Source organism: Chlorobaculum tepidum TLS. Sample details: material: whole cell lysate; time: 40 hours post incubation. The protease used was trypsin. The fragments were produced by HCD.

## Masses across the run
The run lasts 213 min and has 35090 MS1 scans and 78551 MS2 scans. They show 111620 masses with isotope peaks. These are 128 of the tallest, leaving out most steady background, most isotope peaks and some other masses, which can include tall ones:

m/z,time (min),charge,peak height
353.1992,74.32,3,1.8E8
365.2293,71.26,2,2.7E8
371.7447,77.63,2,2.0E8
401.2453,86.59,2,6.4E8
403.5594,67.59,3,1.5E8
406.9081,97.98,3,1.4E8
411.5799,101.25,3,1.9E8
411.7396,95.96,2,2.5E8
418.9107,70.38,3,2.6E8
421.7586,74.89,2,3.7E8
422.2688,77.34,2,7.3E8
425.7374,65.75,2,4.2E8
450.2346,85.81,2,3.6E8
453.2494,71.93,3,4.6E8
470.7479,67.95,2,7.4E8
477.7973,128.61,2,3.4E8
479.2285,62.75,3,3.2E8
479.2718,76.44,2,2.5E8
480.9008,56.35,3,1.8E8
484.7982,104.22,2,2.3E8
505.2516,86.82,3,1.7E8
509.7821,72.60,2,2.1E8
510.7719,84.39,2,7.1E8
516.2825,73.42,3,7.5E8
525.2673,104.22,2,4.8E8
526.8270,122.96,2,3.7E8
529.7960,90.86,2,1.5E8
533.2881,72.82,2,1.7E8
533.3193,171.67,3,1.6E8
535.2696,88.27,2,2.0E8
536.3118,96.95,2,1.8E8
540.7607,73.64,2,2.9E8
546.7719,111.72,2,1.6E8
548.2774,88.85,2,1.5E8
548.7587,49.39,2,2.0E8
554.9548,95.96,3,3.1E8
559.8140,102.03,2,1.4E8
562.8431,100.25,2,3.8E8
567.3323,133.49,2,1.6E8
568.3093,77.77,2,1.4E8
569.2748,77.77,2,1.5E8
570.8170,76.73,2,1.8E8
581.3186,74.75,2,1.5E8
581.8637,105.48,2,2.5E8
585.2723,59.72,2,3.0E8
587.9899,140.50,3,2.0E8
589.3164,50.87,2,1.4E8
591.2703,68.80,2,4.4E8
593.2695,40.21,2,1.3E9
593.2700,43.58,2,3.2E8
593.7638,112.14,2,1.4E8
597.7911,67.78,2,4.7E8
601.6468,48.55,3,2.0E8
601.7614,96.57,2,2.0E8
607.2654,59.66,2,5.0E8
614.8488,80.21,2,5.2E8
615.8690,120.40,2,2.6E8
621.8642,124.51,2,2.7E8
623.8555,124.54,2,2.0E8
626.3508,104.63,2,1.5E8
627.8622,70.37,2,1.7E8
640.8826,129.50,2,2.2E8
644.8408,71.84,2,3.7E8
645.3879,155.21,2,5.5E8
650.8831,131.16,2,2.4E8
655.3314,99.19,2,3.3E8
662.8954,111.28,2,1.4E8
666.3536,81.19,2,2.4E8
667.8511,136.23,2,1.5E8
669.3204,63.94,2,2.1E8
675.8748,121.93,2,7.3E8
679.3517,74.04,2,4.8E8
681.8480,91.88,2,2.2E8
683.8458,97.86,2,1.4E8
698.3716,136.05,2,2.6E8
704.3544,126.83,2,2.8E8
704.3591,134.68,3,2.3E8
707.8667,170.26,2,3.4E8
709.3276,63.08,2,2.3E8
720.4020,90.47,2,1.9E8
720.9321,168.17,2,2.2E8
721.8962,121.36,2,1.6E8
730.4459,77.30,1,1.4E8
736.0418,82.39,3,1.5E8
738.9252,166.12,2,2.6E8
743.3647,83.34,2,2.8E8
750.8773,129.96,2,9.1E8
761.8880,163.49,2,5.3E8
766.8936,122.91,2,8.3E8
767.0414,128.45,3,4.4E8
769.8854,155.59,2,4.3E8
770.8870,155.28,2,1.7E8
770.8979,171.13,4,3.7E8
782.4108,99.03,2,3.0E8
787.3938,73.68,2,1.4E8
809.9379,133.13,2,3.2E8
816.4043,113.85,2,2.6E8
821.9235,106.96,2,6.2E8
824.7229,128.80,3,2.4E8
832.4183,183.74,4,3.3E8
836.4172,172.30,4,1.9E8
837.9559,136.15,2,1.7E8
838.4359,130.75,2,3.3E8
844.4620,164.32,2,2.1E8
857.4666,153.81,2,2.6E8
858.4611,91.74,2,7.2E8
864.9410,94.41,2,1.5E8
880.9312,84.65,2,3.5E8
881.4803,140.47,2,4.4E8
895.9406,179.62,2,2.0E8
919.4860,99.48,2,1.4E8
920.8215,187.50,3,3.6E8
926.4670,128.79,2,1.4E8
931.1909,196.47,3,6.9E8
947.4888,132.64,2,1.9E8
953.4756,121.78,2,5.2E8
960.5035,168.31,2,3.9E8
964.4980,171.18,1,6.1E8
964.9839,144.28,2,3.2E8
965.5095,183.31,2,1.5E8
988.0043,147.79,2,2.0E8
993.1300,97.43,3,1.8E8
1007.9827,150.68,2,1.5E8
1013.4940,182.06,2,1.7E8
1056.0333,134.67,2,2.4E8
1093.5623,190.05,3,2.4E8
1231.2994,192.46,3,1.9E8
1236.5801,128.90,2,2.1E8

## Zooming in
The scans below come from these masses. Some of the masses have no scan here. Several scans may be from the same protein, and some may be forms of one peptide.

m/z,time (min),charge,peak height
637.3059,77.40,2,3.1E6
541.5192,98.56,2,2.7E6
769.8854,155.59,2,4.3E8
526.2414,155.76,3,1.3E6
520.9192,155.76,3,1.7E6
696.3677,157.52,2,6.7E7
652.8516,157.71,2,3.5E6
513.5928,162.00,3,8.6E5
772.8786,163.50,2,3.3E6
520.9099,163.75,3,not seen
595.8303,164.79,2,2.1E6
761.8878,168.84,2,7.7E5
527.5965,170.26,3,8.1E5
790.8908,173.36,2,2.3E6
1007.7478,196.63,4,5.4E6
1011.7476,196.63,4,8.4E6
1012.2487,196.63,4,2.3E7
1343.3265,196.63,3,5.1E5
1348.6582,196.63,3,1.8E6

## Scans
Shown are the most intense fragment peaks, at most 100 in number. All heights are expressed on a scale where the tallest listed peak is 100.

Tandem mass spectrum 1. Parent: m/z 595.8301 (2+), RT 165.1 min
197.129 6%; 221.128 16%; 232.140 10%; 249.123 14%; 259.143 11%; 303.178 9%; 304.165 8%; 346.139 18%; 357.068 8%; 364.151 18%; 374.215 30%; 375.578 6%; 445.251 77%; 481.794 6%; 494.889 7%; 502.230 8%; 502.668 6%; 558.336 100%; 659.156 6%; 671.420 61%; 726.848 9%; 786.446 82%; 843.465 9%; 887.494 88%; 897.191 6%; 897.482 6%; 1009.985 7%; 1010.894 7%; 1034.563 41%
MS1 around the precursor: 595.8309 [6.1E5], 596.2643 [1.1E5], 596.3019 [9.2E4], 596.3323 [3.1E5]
Annotated peaks: 232.14 is y_2 +GR, 303.18 is y_3 +A, 374.22 is y_4 +A, 445.25 is y_5 +A, 558.34 is y_6 +L, 671.42 is y_7 +I, 786.45 is y_8 +D, 887.49 is y_9 +T, 1034.56 is y_10 +F, 304.17 is b_3 +GVF, 502.23 is b_5-H2O, 221.13 is internal FT-CO, 249.12 is internal FT, 346.14 is internal FTD-H2O, 364.15 is internal FTD
Sequence: GVFTDILAAAGR
Conf.: very high
Alternatives: none in contention

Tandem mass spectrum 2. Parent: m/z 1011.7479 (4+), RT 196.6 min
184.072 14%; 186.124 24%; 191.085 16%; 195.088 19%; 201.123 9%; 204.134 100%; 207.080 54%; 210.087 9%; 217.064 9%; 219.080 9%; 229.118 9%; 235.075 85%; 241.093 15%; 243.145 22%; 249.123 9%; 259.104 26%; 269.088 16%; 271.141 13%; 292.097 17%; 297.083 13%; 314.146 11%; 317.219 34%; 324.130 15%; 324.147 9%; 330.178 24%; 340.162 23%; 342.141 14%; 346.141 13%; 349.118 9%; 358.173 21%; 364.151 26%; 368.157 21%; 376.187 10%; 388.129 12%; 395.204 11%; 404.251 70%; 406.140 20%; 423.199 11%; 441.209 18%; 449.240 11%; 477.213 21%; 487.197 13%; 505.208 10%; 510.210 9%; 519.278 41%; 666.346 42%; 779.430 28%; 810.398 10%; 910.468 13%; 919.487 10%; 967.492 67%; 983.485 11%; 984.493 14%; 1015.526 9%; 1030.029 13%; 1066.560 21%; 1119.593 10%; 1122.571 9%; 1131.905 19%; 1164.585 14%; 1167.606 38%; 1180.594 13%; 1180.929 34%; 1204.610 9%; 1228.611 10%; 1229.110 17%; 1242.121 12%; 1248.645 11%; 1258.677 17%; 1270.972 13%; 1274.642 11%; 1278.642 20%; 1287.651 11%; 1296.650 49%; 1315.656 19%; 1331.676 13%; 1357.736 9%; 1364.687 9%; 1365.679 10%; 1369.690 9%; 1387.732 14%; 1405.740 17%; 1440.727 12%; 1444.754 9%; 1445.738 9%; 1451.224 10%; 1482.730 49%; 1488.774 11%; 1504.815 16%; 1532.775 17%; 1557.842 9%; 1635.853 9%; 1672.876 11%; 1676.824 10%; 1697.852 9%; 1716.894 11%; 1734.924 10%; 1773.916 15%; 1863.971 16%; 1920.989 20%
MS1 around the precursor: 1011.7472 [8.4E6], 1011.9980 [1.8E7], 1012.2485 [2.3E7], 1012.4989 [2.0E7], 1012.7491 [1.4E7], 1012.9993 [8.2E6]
Annotated peaks: 204.13 is y_2 +GK, 317.22 is y_3 +L, 404.25 is y_4 +S, 519.28 is y_5 +D, 666.35 is y_6 +F, 779.43 is y_7 +L, 910.47 is y_8 +M, 967.49 is y_9 +G, 1066.56 is y_10 +V, 1167.61 is y_11 +T, 1296.65 is y_12 +E, 1482.73 is y_13 +W, 810.40 is y_14++ +H, 1676.82 is y_15 +G, 1180.59 is y_32+++, 235.08 is b_2 +M[Oxidation]S, 292.10 is b_3 +G, 349.12 is b_4 +G, 406.14 is b_5 +G, 505.21 is b_6 +V, 186.12 is y_2-H2O, 1278.64 is y_12-H2O, 217.06 is b_2-H2O, 342.14 is b_5-CH4SO, 388.13 is b_5-H2O, 441.21 is b_6-CH4SO, 487.20 is b_6-H2O, 207.08 is a_2, 477.21 is a_6, 195.09 is internal GH, 201.12 is internal TV, 229.12 is internal DI, 249.12 is internal FT, 259.10 is internal SGGG, 271.14 is internal GGGV, 324.13 is internal EGH, 324.15 is internal HW, 346.14 is internal FTD-H2O, 364.15 is internal FTD, 376.19 is internal FEV, 423.20 is internal VEGH, 510.21 is internal EGHW, 1180.93 is y_32+++ isotope
Sequence: M[Oxidation]SGGGVFTDILAAAGRIFEVMVEGHWETVGMLFDSLGK
Conf.: very high
Alternatives: none in contention

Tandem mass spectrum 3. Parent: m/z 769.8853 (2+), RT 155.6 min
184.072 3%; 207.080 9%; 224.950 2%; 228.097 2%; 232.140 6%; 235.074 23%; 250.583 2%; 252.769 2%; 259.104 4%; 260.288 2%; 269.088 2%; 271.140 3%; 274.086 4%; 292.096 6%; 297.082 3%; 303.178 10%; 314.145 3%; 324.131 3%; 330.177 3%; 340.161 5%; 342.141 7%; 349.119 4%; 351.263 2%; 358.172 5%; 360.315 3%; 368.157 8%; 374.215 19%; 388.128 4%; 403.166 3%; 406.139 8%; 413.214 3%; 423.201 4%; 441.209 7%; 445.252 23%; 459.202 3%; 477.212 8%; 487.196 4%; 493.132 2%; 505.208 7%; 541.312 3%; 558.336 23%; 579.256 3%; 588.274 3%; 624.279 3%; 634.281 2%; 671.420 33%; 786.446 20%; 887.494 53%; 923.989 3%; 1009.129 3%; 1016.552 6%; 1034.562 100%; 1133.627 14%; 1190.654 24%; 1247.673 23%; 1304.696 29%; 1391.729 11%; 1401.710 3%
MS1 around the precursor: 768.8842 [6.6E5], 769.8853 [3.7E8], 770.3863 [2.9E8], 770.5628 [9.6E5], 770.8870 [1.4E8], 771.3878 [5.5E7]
Against scan 2, the neutral mass is about 2505.21 Da lighter. Shared peaks include scan 2's b_2, b_3, b_4, b_5 and b_6.
Annotated peaks: 232.14 is y_2 +GR, 303.18 is y_3 +A, 374.22 is y_4 +A, 445.25 is y_5 +A, 558.34 is y_6 +L, 671.42 is y_7 +I, 786.45 is y_8 +D, 887.49 is y_9 +T, 1034.56 is y_10 +F, 1133.63 is y_11 +V, 1190.65 is y_12 +G, 1247.67 is y_13 +G, 1304.70 is y_14 +G, 1391.73 is y_15 +S, 235.07 is b_2 +M[Oxidation]S, 292.10 is b_3 +G, 349.12 is b_4 +G, 406.14 is b_5 +G, 505.21 is b_6 +V, 541.31 is y_6-NH3, 1016.55 is y_10-H2O, 228.10 is b_3-CH4SO, 274.09 is b_3-H2O, 342.14 is b_5-CH4SO, 388.13 is b_5-H2O, 441.21 is b_6-CH4SO, 487.20 is b_6-H2O, 588.27 is b_7-CH4SO, 207.08 is a_2, 477.21 is a_6, 259.10 is internal SGGG, 271.14 is internal GGGV
Sequence: M[Oxidation]SGGGVFTDILAAAGR
Conf.: very high
Alternatives: none in contention

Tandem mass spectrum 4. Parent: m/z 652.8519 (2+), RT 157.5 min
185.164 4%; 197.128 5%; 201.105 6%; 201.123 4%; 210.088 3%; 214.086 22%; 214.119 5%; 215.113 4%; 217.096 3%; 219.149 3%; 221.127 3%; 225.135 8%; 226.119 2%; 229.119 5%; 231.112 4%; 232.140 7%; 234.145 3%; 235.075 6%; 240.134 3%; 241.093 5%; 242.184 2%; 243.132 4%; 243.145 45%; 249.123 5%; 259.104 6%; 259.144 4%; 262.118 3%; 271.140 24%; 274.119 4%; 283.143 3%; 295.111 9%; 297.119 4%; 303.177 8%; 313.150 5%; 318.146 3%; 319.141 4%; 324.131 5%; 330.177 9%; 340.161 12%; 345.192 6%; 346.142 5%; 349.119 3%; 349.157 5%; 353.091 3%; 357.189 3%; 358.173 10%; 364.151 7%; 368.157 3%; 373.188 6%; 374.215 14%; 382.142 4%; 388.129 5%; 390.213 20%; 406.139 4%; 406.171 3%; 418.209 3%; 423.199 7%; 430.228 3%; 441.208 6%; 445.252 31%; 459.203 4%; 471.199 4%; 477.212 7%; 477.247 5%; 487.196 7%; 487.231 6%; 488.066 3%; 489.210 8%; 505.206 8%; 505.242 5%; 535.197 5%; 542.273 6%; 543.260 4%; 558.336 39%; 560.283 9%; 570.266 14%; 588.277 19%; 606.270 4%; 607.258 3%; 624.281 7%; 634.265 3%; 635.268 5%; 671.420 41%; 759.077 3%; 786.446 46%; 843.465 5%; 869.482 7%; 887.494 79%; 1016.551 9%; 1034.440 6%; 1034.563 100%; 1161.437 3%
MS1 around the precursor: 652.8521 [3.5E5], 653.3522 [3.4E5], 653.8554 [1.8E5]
Relative to scan 1, this peptide measures about 114.04 Da heavier. Recurring here: that scan's y_3, y_4, y_5, y_6, y_7, y_8, y_9 and y_10. Moved by the same mass: that scan's b_3 to 418.21 (b_5 here).
Annotated peaks: 232.14 is y_2 +GR, 303.18 is y_3 +A, 374.22 is y_4 +A, 445.25 is y_5 +A, 558.34 is y_6 +L, 671.42 is y_7 +I, 786.45 is y_8 +D, 887.49 is y_9 +T, 1034.56 is y_10 +F, 271.14 is b_4, 418.21 is b_5 +F, 215.11 is y_2-NH3, 357.19 is y_4-NH3, 869.48 is y_9-H2O, 1016.55 is y_10-H2O, 243.15 is a_4, 390.21 is a_5, 201.12 is internal DI-CO, 214.12 is internal GGV, 221.13 is internal FT-CO, 229.12 is internal DI, 231.11 is internal FT-H2O, 249.12 is internal FT, 346.14 is internal FTD-H2O, 364.15 is internal FTD
Sequence: GGGVFTDILAAAGR
Conf.: very high
Alternatives: none in contention

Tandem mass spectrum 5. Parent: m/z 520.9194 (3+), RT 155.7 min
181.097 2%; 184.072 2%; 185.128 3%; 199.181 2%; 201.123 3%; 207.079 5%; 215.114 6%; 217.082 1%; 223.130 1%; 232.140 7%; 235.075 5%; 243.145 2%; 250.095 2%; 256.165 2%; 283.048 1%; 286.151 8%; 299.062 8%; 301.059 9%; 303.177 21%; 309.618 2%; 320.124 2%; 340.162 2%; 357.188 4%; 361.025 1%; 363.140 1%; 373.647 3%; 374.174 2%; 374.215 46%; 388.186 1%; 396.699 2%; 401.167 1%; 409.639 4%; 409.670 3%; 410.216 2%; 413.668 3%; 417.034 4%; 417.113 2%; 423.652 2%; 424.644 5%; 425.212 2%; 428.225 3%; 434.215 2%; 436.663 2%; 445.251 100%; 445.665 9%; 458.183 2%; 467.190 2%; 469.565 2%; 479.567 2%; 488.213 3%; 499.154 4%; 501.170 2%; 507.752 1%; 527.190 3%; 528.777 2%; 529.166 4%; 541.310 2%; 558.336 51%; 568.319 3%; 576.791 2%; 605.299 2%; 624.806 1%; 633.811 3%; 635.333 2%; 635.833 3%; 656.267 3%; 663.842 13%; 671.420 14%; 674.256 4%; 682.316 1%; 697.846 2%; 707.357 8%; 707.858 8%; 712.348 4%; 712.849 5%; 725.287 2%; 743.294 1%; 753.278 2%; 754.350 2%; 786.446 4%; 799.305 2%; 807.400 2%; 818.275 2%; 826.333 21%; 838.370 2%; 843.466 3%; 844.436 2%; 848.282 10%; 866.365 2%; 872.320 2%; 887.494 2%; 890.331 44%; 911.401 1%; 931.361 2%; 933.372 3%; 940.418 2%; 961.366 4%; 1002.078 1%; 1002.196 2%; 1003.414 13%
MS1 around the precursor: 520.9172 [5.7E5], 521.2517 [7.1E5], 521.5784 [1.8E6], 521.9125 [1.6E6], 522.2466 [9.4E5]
Annotated peaks: no ion series assigned
Sequence: unassigned

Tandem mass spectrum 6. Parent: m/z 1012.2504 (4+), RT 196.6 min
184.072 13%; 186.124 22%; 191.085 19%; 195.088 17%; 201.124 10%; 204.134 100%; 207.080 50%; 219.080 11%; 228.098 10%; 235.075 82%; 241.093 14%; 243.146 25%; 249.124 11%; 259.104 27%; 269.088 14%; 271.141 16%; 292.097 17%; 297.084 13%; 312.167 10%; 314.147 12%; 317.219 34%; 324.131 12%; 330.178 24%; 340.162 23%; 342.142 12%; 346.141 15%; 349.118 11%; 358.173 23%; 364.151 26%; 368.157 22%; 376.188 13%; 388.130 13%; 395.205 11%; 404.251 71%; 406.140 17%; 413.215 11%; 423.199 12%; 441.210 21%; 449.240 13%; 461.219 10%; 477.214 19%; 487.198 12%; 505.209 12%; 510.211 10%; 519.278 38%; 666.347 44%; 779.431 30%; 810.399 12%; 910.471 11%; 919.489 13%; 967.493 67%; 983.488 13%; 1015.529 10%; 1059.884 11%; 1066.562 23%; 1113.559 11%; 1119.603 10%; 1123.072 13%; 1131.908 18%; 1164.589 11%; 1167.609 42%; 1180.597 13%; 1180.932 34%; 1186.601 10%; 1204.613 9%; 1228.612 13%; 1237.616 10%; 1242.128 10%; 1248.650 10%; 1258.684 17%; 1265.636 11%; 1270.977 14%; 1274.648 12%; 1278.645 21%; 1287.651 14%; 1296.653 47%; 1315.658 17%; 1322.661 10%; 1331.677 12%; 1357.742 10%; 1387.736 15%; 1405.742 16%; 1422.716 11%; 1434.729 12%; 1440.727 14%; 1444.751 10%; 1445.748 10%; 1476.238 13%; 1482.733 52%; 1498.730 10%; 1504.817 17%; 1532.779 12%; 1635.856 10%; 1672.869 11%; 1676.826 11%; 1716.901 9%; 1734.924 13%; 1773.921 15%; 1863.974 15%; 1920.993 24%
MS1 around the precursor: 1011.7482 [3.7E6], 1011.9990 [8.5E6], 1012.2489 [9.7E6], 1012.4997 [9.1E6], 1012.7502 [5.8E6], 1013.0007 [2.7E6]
Annotated peaks: 204.13 is y_2 +GK, 317.22 is y_3 +L, 404.25 is y_4 +S, 519.28 is y_5 +D, 666.35 is y_6 +F, 779.43 is y_7 +L, 910.47 is y_8 +M, 967.49 is y_9 +G, 1066.56 is y_10 +V, 1167.61 is y_11 +T, 1296.65 is y_12 +E, 1482.73 is y_13 +W, 810.40 is y_14++ +H, 1676.83 is y_15 +G, 1180.60 is y_32+++, 235.08 is b_2 +M[Oxidation]S, 292.10 is b_3 +G, 349.12 is b_4 +G, 406.14 is b_5 +G, 505.21 is b_6 +V, 186.12 is y_2-H2O, 1278.65 is y_12-H2O, 228.10 is b_3-CH4SO, 342.14 is b_5-CH4SO, 388.13 is b_5-H2O, 441.21 is b_6-CH4SO, 487.20 is b_6-H2O, 1716.90 is b_18-CH4SO, 207.08 is a_2, 477.21 is a_6, 195.09 is internal GH, 201.12 is internal TV, 249.12 is internal FT, 259.10 is internal SGGG, 271.14 is internal GGGV, 324.13 is internal EGH, 346.14 is internal FTD-H2O, 364.15 is internal FTD, 376.19 is internal FEV, 423.20 is internal VEGH, 510.21 is internal EGHW, 1180.93 is y_32+++ isotope
Sequence: M[Oxidation]SGGGVFTDILAAAGRIFEVMVEGHWETVGMLFDSLGK at M+2
Conf.: very high
Alternatives: none in contention

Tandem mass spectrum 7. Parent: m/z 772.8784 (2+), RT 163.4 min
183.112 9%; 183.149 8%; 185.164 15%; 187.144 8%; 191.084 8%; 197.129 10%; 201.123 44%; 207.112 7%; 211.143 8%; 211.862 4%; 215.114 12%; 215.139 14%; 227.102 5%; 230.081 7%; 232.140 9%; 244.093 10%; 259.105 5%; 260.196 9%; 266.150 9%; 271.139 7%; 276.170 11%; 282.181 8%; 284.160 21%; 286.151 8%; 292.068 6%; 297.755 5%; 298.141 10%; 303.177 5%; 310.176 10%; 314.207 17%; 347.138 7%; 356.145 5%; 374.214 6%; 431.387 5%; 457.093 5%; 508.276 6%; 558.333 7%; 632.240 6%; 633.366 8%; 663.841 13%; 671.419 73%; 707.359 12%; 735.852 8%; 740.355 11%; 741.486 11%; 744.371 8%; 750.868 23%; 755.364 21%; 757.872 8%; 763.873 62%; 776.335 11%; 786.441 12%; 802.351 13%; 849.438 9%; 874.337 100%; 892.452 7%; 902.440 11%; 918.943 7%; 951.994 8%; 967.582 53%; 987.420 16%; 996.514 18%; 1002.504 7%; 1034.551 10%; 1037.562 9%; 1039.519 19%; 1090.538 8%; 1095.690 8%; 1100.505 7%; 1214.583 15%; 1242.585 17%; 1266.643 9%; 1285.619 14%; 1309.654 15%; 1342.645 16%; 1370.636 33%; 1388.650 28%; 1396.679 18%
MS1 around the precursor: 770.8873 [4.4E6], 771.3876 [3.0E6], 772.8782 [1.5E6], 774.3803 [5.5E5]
Annotated peaks: no ion series assigned
Sequence: no confident match

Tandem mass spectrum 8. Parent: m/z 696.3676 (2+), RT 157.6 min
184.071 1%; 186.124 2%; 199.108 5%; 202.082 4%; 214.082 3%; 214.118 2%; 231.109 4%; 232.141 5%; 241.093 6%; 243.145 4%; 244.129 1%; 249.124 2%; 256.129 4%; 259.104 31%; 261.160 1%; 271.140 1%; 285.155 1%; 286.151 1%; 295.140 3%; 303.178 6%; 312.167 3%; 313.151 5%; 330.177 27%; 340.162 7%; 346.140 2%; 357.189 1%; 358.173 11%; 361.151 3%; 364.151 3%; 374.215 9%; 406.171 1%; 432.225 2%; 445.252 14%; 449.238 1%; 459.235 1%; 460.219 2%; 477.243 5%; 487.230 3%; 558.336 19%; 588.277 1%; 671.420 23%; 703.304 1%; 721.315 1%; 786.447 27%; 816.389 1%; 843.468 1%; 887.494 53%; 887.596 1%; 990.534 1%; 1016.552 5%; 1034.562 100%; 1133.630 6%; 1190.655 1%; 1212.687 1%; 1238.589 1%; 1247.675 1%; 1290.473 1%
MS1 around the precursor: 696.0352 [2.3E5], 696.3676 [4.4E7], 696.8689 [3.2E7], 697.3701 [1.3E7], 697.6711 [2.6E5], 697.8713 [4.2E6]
Relative to scan 4, the neutral mass is about 87.03 Da heavier. Recurring here: scan 4's y_3, y_4, y_5, y_6, y_7, y_8, y_9 and y_10. Moved by the same mass: that scan's b_4 to 358.17 (b_5 here).
Annotated peaks: 232.14 is y_2 +GR, 303.18 is y_3 +A, 374.22 is y_4 +A, 445.25 is y_5 +A, 558.34 is y_6 +L, 671.42 is y_7 +I, 786.45 is y_8 +D, 887.49 is y_9 +T, 1034.56 is y_10 +F, 1133.63 is y_11 +V, 1190.66 is y_12 +G, 1247.68 is y_13 +G, 202.08 is b_3 +SGG, 259.10 is b_4 +G, 358.17 is b_5 +V, 721.32 is b_8 +FTD, 286.15 is y_3-NH3, 357.19 is y_4-NH3, 1016.55 is y_10-H2O, 184.07 is b_3-H2O, 241.09 is b_4-H2O, 340.16 is b_5-H2O, 487.23 is b_6-H2O, 588.28 is b_7-H2O, 703.30 is b_8-H2O, 816.39 is b_9-H2O, 231.11 is a_4, 330.18 is a_5, 214.12 is internal GGV, 249.12 is internal FT, 271.14 is internal GGGV, 346.14 is internal FTD-H2O, 364.15 is internal FTD
Sequence: SGGGVFTDILAAAGR
Conf.: very high
Alternatives: none in contention

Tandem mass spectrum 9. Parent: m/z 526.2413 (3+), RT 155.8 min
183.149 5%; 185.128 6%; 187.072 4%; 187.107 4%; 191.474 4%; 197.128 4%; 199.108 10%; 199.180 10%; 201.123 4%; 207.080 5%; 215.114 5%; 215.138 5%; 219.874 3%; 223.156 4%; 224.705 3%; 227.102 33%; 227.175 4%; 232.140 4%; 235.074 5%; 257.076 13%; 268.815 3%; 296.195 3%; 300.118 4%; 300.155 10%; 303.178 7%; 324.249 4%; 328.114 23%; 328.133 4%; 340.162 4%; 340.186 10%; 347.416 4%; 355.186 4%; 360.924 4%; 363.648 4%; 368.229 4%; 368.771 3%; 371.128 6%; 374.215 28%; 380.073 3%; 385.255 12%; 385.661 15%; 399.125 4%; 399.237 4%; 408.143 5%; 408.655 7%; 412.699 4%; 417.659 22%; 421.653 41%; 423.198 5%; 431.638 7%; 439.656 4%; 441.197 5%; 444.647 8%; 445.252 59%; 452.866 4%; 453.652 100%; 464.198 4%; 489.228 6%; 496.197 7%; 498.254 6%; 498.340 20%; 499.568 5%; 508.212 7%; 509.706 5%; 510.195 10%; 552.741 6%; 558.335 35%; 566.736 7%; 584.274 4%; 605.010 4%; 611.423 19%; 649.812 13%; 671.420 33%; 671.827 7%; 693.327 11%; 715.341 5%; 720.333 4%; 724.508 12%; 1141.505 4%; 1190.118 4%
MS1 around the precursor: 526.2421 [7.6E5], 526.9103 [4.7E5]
Relative to scan 3, this peptide measures about 37.95 Da heavier. Shared peaks include that scan's b_2, y_2, y_3, y_4, y_5, y_6 and y_7.
Annotated peaks: 232.14 is y_2 +GR, 303.18 is y_3 +A, 374.22 is y_4 +A, 445.25 is y_5 +A, 558.34 is y_6 +L, 671.42 is y_7 +I, 412.70 is y_8++ +D[Cation:Ca], 671.83 is y_14++, 715.34 is y_15++ +S, 235.07 is b_2 +M[Oxidation]S, 215.11 is y_2-NH3, 207.08 is a_2
Sequence: M[Oxidation]SGGGVFTDILAAAGR plus a calcium ion in place of two protons (+37.947 Da), site not determined
Conf.: high
Alternatives: none in contention

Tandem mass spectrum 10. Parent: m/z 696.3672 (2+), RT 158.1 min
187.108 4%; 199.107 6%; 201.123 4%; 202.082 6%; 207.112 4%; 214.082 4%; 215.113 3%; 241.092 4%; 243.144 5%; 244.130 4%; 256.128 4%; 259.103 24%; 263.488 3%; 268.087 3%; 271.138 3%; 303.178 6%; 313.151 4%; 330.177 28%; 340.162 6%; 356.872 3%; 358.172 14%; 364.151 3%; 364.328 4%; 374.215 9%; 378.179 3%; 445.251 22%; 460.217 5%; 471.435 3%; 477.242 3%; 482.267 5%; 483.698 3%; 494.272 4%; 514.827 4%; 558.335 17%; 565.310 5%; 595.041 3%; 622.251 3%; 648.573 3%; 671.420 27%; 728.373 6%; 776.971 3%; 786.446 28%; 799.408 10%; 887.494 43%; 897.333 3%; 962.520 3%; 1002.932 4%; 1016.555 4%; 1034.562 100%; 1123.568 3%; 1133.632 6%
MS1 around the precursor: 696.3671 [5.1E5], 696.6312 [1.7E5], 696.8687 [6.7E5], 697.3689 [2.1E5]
The same precursor as scan 8. Recurring here: scan 8's y_4, y_5, y_6, y_7, y_8, y_9, y_10 and y_11.
Annotated peaks: 303.18 is y_3 +AGR, 374.22 is y_4 +A, 445.25 is y_5 +A, 558.34 is y_6 +L, 671.42 is y_7 +I, 786.45 is y_8 +D, 887.49 is y_9 +T, 1034.56 is y_10 +F, 1133.63 is y_11 +V, 202.08 is b_3 +SGG, 259.10 is b_4 +G, 358.17 is b_5 +V, 215.11 is y_2-NH3, 1016.56 is y_10-H2O, 241.09 is b_4-H2O, 340.16 is b_5-H2O, 330.18 is a_5, 271.14 is internal GGGV, 364.15 is internal FTD
Sequence: SGGGVFTDILAAAGR
Conf.: very high
Alternatives: none in contention

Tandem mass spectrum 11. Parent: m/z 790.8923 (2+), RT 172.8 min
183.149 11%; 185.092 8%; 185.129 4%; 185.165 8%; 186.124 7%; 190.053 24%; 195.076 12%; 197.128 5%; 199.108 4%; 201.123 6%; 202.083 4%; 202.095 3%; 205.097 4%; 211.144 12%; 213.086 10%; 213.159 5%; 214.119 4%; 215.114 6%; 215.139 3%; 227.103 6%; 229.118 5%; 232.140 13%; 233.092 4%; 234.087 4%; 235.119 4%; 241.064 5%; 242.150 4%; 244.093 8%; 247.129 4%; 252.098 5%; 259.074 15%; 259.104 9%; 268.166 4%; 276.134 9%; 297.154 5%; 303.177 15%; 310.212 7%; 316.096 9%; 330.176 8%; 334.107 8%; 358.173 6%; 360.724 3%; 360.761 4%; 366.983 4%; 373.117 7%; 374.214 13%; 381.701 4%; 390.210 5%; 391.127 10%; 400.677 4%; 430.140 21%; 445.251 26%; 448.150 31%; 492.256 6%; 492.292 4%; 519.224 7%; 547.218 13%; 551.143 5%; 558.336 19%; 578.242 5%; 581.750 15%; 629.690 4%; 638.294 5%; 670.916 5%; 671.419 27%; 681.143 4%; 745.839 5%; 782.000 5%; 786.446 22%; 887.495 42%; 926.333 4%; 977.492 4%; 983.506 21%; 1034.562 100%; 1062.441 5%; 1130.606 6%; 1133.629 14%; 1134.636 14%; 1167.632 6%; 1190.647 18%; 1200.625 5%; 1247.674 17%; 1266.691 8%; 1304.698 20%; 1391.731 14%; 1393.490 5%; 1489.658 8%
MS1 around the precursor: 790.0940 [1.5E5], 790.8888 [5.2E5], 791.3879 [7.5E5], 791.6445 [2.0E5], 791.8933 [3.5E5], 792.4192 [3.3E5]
Relative to scan 3, this peptide measures about 42.01 Da heavier. Recurring here: scan 3's y_8, y_9, y_10, y_11, y_12, y_13, y_14 and y_15. Moved by the same mass: scan 3's b_3 to 334.11, b_4 to 391.13, b_5 to 448.15, b_6 to 547.22.
Annotated peaks: 232.14 is y_2 +GR, 303.18 is y_3 +A, 374.21 is y_4 +A, 445.25 is y_5 +A, 558.34 is y_6 +L, 671.42 is y_7 +I, 786.45 is y_8 +D, 887.50 is y_9 +T, 1034.56 is y_10 +F, 1133.63 is y_11 +V, 1190.65 is y_12 +G, 1247.67 is y_13 +G, 1304.70 is y_14 +G, 1391.73 is y_15 +S, 190.05 is b_1 +[Acetyl]-M[Oxidation], 334.11 is b_3 +SG, 391.13 is b_4 +G, 448.15 is b_5 +G, 547.22 is b_6 +V, 215.11 is y_2-NH3, 213.09 is b_2-CH4SO, 259.07 is b_2-H2O, 316.10 is b_3-H2O, 373.12 is b_4-H2O, 430.14 is b_5-H2O, 519.22 is a_6, 185.13 is internal LA, 201.12 is internal DI-CO, 202.08 is internal SGG, 214.12 is internal GGV, 229.12 is internal DI, 259.10 is internal SGGG, 1134.64 is y_11 isotope
Sequence: [Acetyl]-M[Oxidation]SGGGVFTDILAAAGR
Conf.: very high
Alternatives: none in contention

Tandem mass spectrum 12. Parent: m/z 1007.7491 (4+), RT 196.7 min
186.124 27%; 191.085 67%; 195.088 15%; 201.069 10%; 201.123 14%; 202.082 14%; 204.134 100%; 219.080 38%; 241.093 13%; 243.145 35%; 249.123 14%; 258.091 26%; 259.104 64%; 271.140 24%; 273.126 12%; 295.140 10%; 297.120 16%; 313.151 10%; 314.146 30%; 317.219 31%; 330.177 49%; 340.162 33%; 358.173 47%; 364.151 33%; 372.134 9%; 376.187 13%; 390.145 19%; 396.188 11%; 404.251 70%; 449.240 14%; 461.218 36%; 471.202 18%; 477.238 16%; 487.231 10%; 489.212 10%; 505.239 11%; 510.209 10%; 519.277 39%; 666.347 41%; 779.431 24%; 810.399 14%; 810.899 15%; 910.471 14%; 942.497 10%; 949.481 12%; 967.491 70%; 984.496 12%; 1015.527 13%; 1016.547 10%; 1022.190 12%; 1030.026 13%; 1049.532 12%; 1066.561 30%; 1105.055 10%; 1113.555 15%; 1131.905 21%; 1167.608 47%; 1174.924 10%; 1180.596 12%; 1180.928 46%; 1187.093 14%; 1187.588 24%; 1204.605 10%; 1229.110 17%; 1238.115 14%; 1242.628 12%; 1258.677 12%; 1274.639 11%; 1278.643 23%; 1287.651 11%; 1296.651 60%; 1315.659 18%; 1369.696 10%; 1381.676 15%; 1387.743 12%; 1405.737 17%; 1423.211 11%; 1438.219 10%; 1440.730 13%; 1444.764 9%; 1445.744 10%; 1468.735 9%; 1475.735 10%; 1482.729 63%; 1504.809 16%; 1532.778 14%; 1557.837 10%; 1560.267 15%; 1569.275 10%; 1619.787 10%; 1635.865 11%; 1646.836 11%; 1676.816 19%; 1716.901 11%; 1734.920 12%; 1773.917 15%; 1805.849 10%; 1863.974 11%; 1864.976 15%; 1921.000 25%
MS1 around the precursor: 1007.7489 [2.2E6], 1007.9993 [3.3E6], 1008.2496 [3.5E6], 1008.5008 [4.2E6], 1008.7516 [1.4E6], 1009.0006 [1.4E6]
Against scan 2, this peptide measures about 16.00 Da lighter. Shared peaks include that scan's y_9, y_10, y_11, y_12, y_13, y_14++, y_15 and y_32+++. Moved by the same mass: scan 2's b_2 to 219.08, b_5 to 390.15, b_6 to 489.21.
Annotated peaks: 204.13 is y_2 +GK, 317.22 is y_3 +L, 404.25 is y_4 +S, 519.28 is y_5 +D, 666.35 is y_6 +F, 779.43 is y_7 +L, 910.47 is y_8 +M, 967.49 is y_9 +G, 1066.56 is y_10 +V, 1167.61 is y_11 +T, 1296.65 is y_12 +E, 1482.73 is y_13 +W, 1619.79 is y_14 +H, 810.40 is y_14++, 1676.82 is y_15 +G, 1805.85 is y_16 +E, 1475.74 is y_27++, 1180.60 is y_32+++, 219.08 is b_2 +MS, 390.15 is b_5 +GGG, 489.21 is b_6 +V, 186.12 is y_2-H2O, 949.48 is y_9-H2O, 1049.53 is y_10-NH3, 1278.64 is y_12-H2O, 201.07 is b_2-H2O, 258.09 is b_3-H2O, 372.13 is b_5-H2O, 471.20 is b_6-H2O, 191.09 is a_2, 461.22 is a_6, 195.09 is internal GH, 201.12 is internal TV, 202.08 is internal SGG, 249.12 is internal FT, 259.10 is internal SGGG, 271.14 is internal GGGV, 364.15 is internal FTD, 376.19 is internal FEV, 477.24 is internal FTDI, 510.21 is internal EGHW, 810.90 is y_14++ isotope, 1180.93 is y_32+++ isotope
Sequence: MSGGGVFTDILAAAGRIFEVMVEGHWETVGMLFDSLGK
Conf.: very high
Alternatives: none in contention

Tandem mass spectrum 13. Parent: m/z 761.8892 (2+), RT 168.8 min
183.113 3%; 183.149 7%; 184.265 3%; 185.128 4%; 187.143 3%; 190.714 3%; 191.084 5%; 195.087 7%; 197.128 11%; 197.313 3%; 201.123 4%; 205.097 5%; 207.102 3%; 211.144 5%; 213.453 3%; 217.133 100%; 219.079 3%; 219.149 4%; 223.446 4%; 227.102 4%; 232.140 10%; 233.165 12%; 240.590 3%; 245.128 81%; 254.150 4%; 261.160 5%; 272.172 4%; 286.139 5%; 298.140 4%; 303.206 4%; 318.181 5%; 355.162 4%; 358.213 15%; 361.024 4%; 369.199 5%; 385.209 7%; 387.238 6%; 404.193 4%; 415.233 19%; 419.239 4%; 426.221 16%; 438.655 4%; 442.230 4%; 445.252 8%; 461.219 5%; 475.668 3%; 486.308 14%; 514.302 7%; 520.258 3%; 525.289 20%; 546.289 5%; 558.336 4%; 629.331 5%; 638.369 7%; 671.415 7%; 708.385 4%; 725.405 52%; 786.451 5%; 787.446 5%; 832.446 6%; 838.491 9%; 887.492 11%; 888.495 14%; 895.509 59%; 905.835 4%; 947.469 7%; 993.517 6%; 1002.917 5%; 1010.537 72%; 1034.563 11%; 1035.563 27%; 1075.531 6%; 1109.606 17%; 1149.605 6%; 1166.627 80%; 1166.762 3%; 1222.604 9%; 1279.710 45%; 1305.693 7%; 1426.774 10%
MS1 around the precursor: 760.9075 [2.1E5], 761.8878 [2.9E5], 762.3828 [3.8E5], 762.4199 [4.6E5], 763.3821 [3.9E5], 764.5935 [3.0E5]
Relative to scan 3, the neutral mass is about 15.99 Da lighter. The peaks in common include scan 3's y_2, y_5, y_6, y_7, y_8, y_9 and y_10. Moved by the same mass: scan 3's b_2 to 219.08.
Annotated peaks: 232.14 is y_2 +GR, 445.25 is y_5 +AAA, 558.34 is y_6 +L, 671.42 is y_7 +I, 786.45 is y_8 +D, 887.49 is y_9 +T, 1034.56 is y_10 +F, 219.08 is b_2 +MS, 385.21 is y_8-NH3++, 191.08 is a_2
Sequence: MSGGGVFTDILAAAGR
Conf.: high
Alternatives: none in contention

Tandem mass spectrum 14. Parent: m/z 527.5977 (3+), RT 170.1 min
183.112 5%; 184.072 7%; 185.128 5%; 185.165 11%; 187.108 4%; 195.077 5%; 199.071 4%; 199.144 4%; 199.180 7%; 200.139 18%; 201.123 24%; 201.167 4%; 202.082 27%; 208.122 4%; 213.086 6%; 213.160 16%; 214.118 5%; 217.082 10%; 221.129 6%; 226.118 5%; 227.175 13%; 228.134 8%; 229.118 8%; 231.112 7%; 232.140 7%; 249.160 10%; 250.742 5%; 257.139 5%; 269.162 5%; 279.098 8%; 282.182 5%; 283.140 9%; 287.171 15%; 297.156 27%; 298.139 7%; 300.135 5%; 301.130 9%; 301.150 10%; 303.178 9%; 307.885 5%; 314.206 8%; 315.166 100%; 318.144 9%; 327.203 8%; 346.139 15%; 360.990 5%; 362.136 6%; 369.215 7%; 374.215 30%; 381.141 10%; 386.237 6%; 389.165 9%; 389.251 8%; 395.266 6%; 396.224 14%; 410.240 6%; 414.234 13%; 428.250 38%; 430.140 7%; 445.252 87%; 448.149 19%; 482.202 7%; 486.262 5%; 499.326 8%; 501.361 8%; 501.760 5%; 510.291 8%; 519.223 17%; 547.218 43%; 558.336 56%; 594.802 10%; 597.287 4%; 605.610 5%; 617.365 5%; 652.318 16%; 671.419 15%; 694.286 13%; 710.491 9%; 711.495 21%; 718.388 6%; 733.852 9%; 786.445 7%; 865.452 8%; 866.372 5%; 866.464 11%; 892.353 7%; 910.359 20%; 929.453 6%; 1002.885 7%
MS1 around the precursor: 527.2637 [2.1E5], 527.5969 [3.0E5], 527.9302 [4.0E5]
The same neutral mass as scan 11, at another charge, but 3 min earlier. Recurring here: that scan's b_6, y_2, y_3, y_4, y_5, y_6, y_7 and y_8.
Annotated peaks: 232.14 is y_2 +GR, 303.18 is y_3 +A, 374.22 is y_4 +A, 445.25 is y_5 +A, 558.34 is y_6 +L, 671.42 is y_7 +I, 786.45 is y_8 +D, 448.15 is b_5, 547.22 is b_6 +V, 694.29 is b_7 +F, 910.36 is b_9 +TD, 213.09 is b_2-CH4SO, 430.14 is b_5-H2O, 892.35 is b_9-H2O, 519.22 is a_6, 184.07 is internal SGG-H2O, 202.08 is internal SGG, 214.12 is internal GGV, 327.20 is internal LAAA
Sequence: [Acetyl]-M[Oxidation]SGGGVFTDILAAAGR
Conf.: very high
Alternatives: none in contention

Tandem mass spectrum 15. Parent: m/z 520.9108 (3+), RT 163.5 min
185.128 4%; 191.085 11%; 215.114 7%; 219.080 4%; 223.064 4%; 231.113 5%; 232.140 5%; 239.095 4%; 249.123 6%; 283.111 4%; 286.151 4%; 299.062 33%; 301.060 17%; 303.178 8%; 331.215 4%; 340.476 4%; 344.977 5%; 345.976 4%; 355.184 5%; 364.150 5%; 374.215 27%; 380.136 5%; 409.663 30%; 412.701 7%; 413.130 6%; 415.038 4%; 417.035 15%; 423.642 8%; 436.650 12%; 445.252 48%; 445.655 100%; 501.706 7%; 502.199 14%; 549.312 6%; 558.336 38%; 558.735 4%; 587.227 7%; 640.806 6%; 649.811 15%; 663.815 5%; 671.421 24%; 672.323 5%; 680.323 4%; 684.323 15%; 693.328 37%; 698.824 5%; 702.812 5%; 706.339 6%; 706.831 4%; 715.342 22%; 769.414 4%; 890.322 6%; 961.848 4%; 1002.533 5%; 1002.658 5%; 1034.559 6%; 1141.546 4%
Compared with scan 13, the neutral mass is about 37.95 Da heavier. Shared peaks include scan 13's b_2, y_2, y_5, y_6 and y_7.
Annotated peaks: 232.14 is y_2 +GR, 303.18 is y_3 +A, 374.22 is y_4 +A, 445.25 is y_5 +A, 558.34 is y_6 +L, 671.42 is y_7 +I, 412.70 is y_8++ +D[Cation:K], 715.34 is y_15++, 219.08 is b_2 +MS, 890.32 is b_9, 215.11 is y_2-NH3, 286.15 is y_3-NH3, 706.34 is y_15-H2O++, 706.83 is y_15-NH3++, 191.09 is a_2
Sequence: MSGGGVFTDILAAAGR with a potassium ion in place of a proton (+37.956 Da) (unlocalised)
Conf.: high
Alternatives: none in contention

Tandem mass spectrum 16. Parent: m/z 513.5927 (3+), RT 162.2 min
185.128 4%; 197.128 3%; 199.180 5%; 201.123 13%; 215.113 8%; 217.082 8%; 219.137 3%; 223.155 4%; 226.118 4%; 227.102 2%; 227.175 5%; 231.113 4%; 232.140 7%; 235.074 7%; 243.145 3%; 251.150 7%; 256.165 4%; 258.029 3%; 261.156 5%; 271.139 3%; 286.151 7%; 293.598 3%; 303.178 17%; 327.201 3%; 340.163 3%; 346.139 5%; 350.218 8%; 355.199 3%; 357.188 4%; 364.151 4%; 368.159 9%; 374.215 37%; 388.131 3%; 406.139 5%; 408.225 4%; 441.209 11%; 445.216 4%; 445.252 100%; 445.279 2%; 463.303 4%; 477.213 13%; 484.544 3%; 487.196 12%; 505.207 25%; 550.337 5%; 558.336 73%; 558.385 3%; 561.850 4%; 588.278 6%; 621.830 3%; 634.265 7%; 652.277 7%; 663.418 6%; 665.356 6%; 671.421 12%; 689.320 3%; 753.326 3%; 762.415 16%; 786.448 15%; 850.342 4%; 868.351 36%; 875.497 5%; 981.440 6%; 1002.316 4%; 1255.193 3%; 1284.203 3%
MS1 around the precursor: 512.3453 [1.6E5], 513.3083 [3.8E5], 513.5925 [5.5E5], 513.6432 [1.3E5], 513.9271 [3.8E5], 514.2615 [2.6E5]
The same neutral mass as scan 3, at another charge, but 7 min later. The peaks in common include scan 3's b_6, y_2, y_3, y_4, y_5, y_6, y_7 and y_8.
Annotated peaks: 232.14 is y_2 +GR, 303.18 is y_3 +A, 374.22 is y_4 +A, 445.25 is y_5 +A, 558.34 is y_6 +L, 671.42 is y_7 +I, 786.45 is y_8 +D, 235.07 is b_2 +M[Oxidation]S, 406.14 is b_5 +GGG, 505.21 is b_6 +V, 652.28 is b_7 +F, 753.33 is b_8 +T, 868.35 is b_9 +D, 981.44 is b_10 +I, 215.11 is y_2-NH3, 286.15 is y_3-NH3, 357.19 is y_4-NH3, 388.13 is b_5-H2O, 441.21 is b_6-CH4SO, 487.20 is b_6-H2O, 588.28 is b_7-CH4SO, 634.27 is b_7-H2O, 850.34 is b_9-H2O, 477.21 is a_6, 185.13 is internal LA, 199.18 is internal IL-CO, 217.08 is internal TD, 227.18 is internal IL, 256.17 is internal LAA, 271.14 is internal GGGV, 327.20 is internal LAAA, 346.14 is internal FTD-H2O, 364.15 is internal FTD
Sequence: M[Oxidation]SGGGVFTDILAAAGR
Conf.: very high
Alternatives: none in contention
Probable co-eluting peptide: TVVLHLIPSGIFNK (3+, m/z 513.31): 201.12 is b_2, 261.16 is y_2, 408.23 is y_3, 550.34 is b_5, 663.42 is b_6, 762.42 is y_7, 875.50 is y_8

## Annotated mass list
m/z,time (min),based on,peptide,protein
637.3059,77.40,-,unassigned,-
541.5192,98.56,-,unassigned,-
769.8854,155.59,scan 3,M[Oxidation]SGGGVFTDILAAAGR,csmA
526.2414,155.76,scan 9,"M[Oxidation]SGGGVFTDILAAAGR plus a calcium ion in place of two protons (+37.947 Da), site not determined",csmA
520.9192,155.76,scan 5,unassigned,-
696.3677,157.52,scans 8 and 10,SGGGVFTDILAAAGR,csmA
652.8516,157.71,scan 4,GGGVFTDILAAAGR,csmA
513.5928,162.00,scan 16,M[Oxidation]SGGGVFTDILAAAGR,csmA
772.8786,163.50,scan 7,unassigned,-
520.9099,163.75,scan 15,MSGGGVFTDILAAAGR + a potassium ion in place of a proton (+37.956 Da) (site open),csmA
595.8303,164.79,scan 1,GVFTDILAAAGR,csmA
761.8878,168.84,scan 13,MSGGGVFTDILAAAGR,csmA
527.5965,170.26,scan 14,[Acetyl]-M[Oxidation]SGGGVFTDILAAAGR,csmA
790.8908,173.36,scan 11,[Acetyl]-M[Oxidation]SGGGVFTDILAAAGR,csmA
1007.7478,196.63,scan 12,MSGGGVFTDILAAAGRIFEVMVEGHWETVGMLFDSLGK,csmA
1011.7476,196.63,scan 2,M[Oxidation]SGGGVFTDILAAAGRIFEVMVEGHWETVGMLFDSLGK,csmA
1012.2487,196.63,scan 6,M[Oxidation]SGGGVFTDILAAAGRIFEVMVEGHWETVGMLFDSLGK at M+2,csmA
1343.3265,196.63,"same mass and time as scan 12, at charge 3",MSGGGVFTDILAAAGRIFEVMVEGHWETVGMLFDSLGK,csmA
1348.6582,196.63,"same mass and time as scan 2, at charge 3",M[Oxidation]SGGGVFTDILAAAGRIFEVMVEGHWETVGMLFDSLGK,csmA

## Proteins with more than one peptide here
- Scans 1, 2, 3, 4, 6, 8, 9, 10, 11, 12, 13, 14, 15 and 16: 5 peptides of Bacteriochlorophyll c-binding protein (csmA, P0A314). These scans cover residues 1-38 of its 79 residues.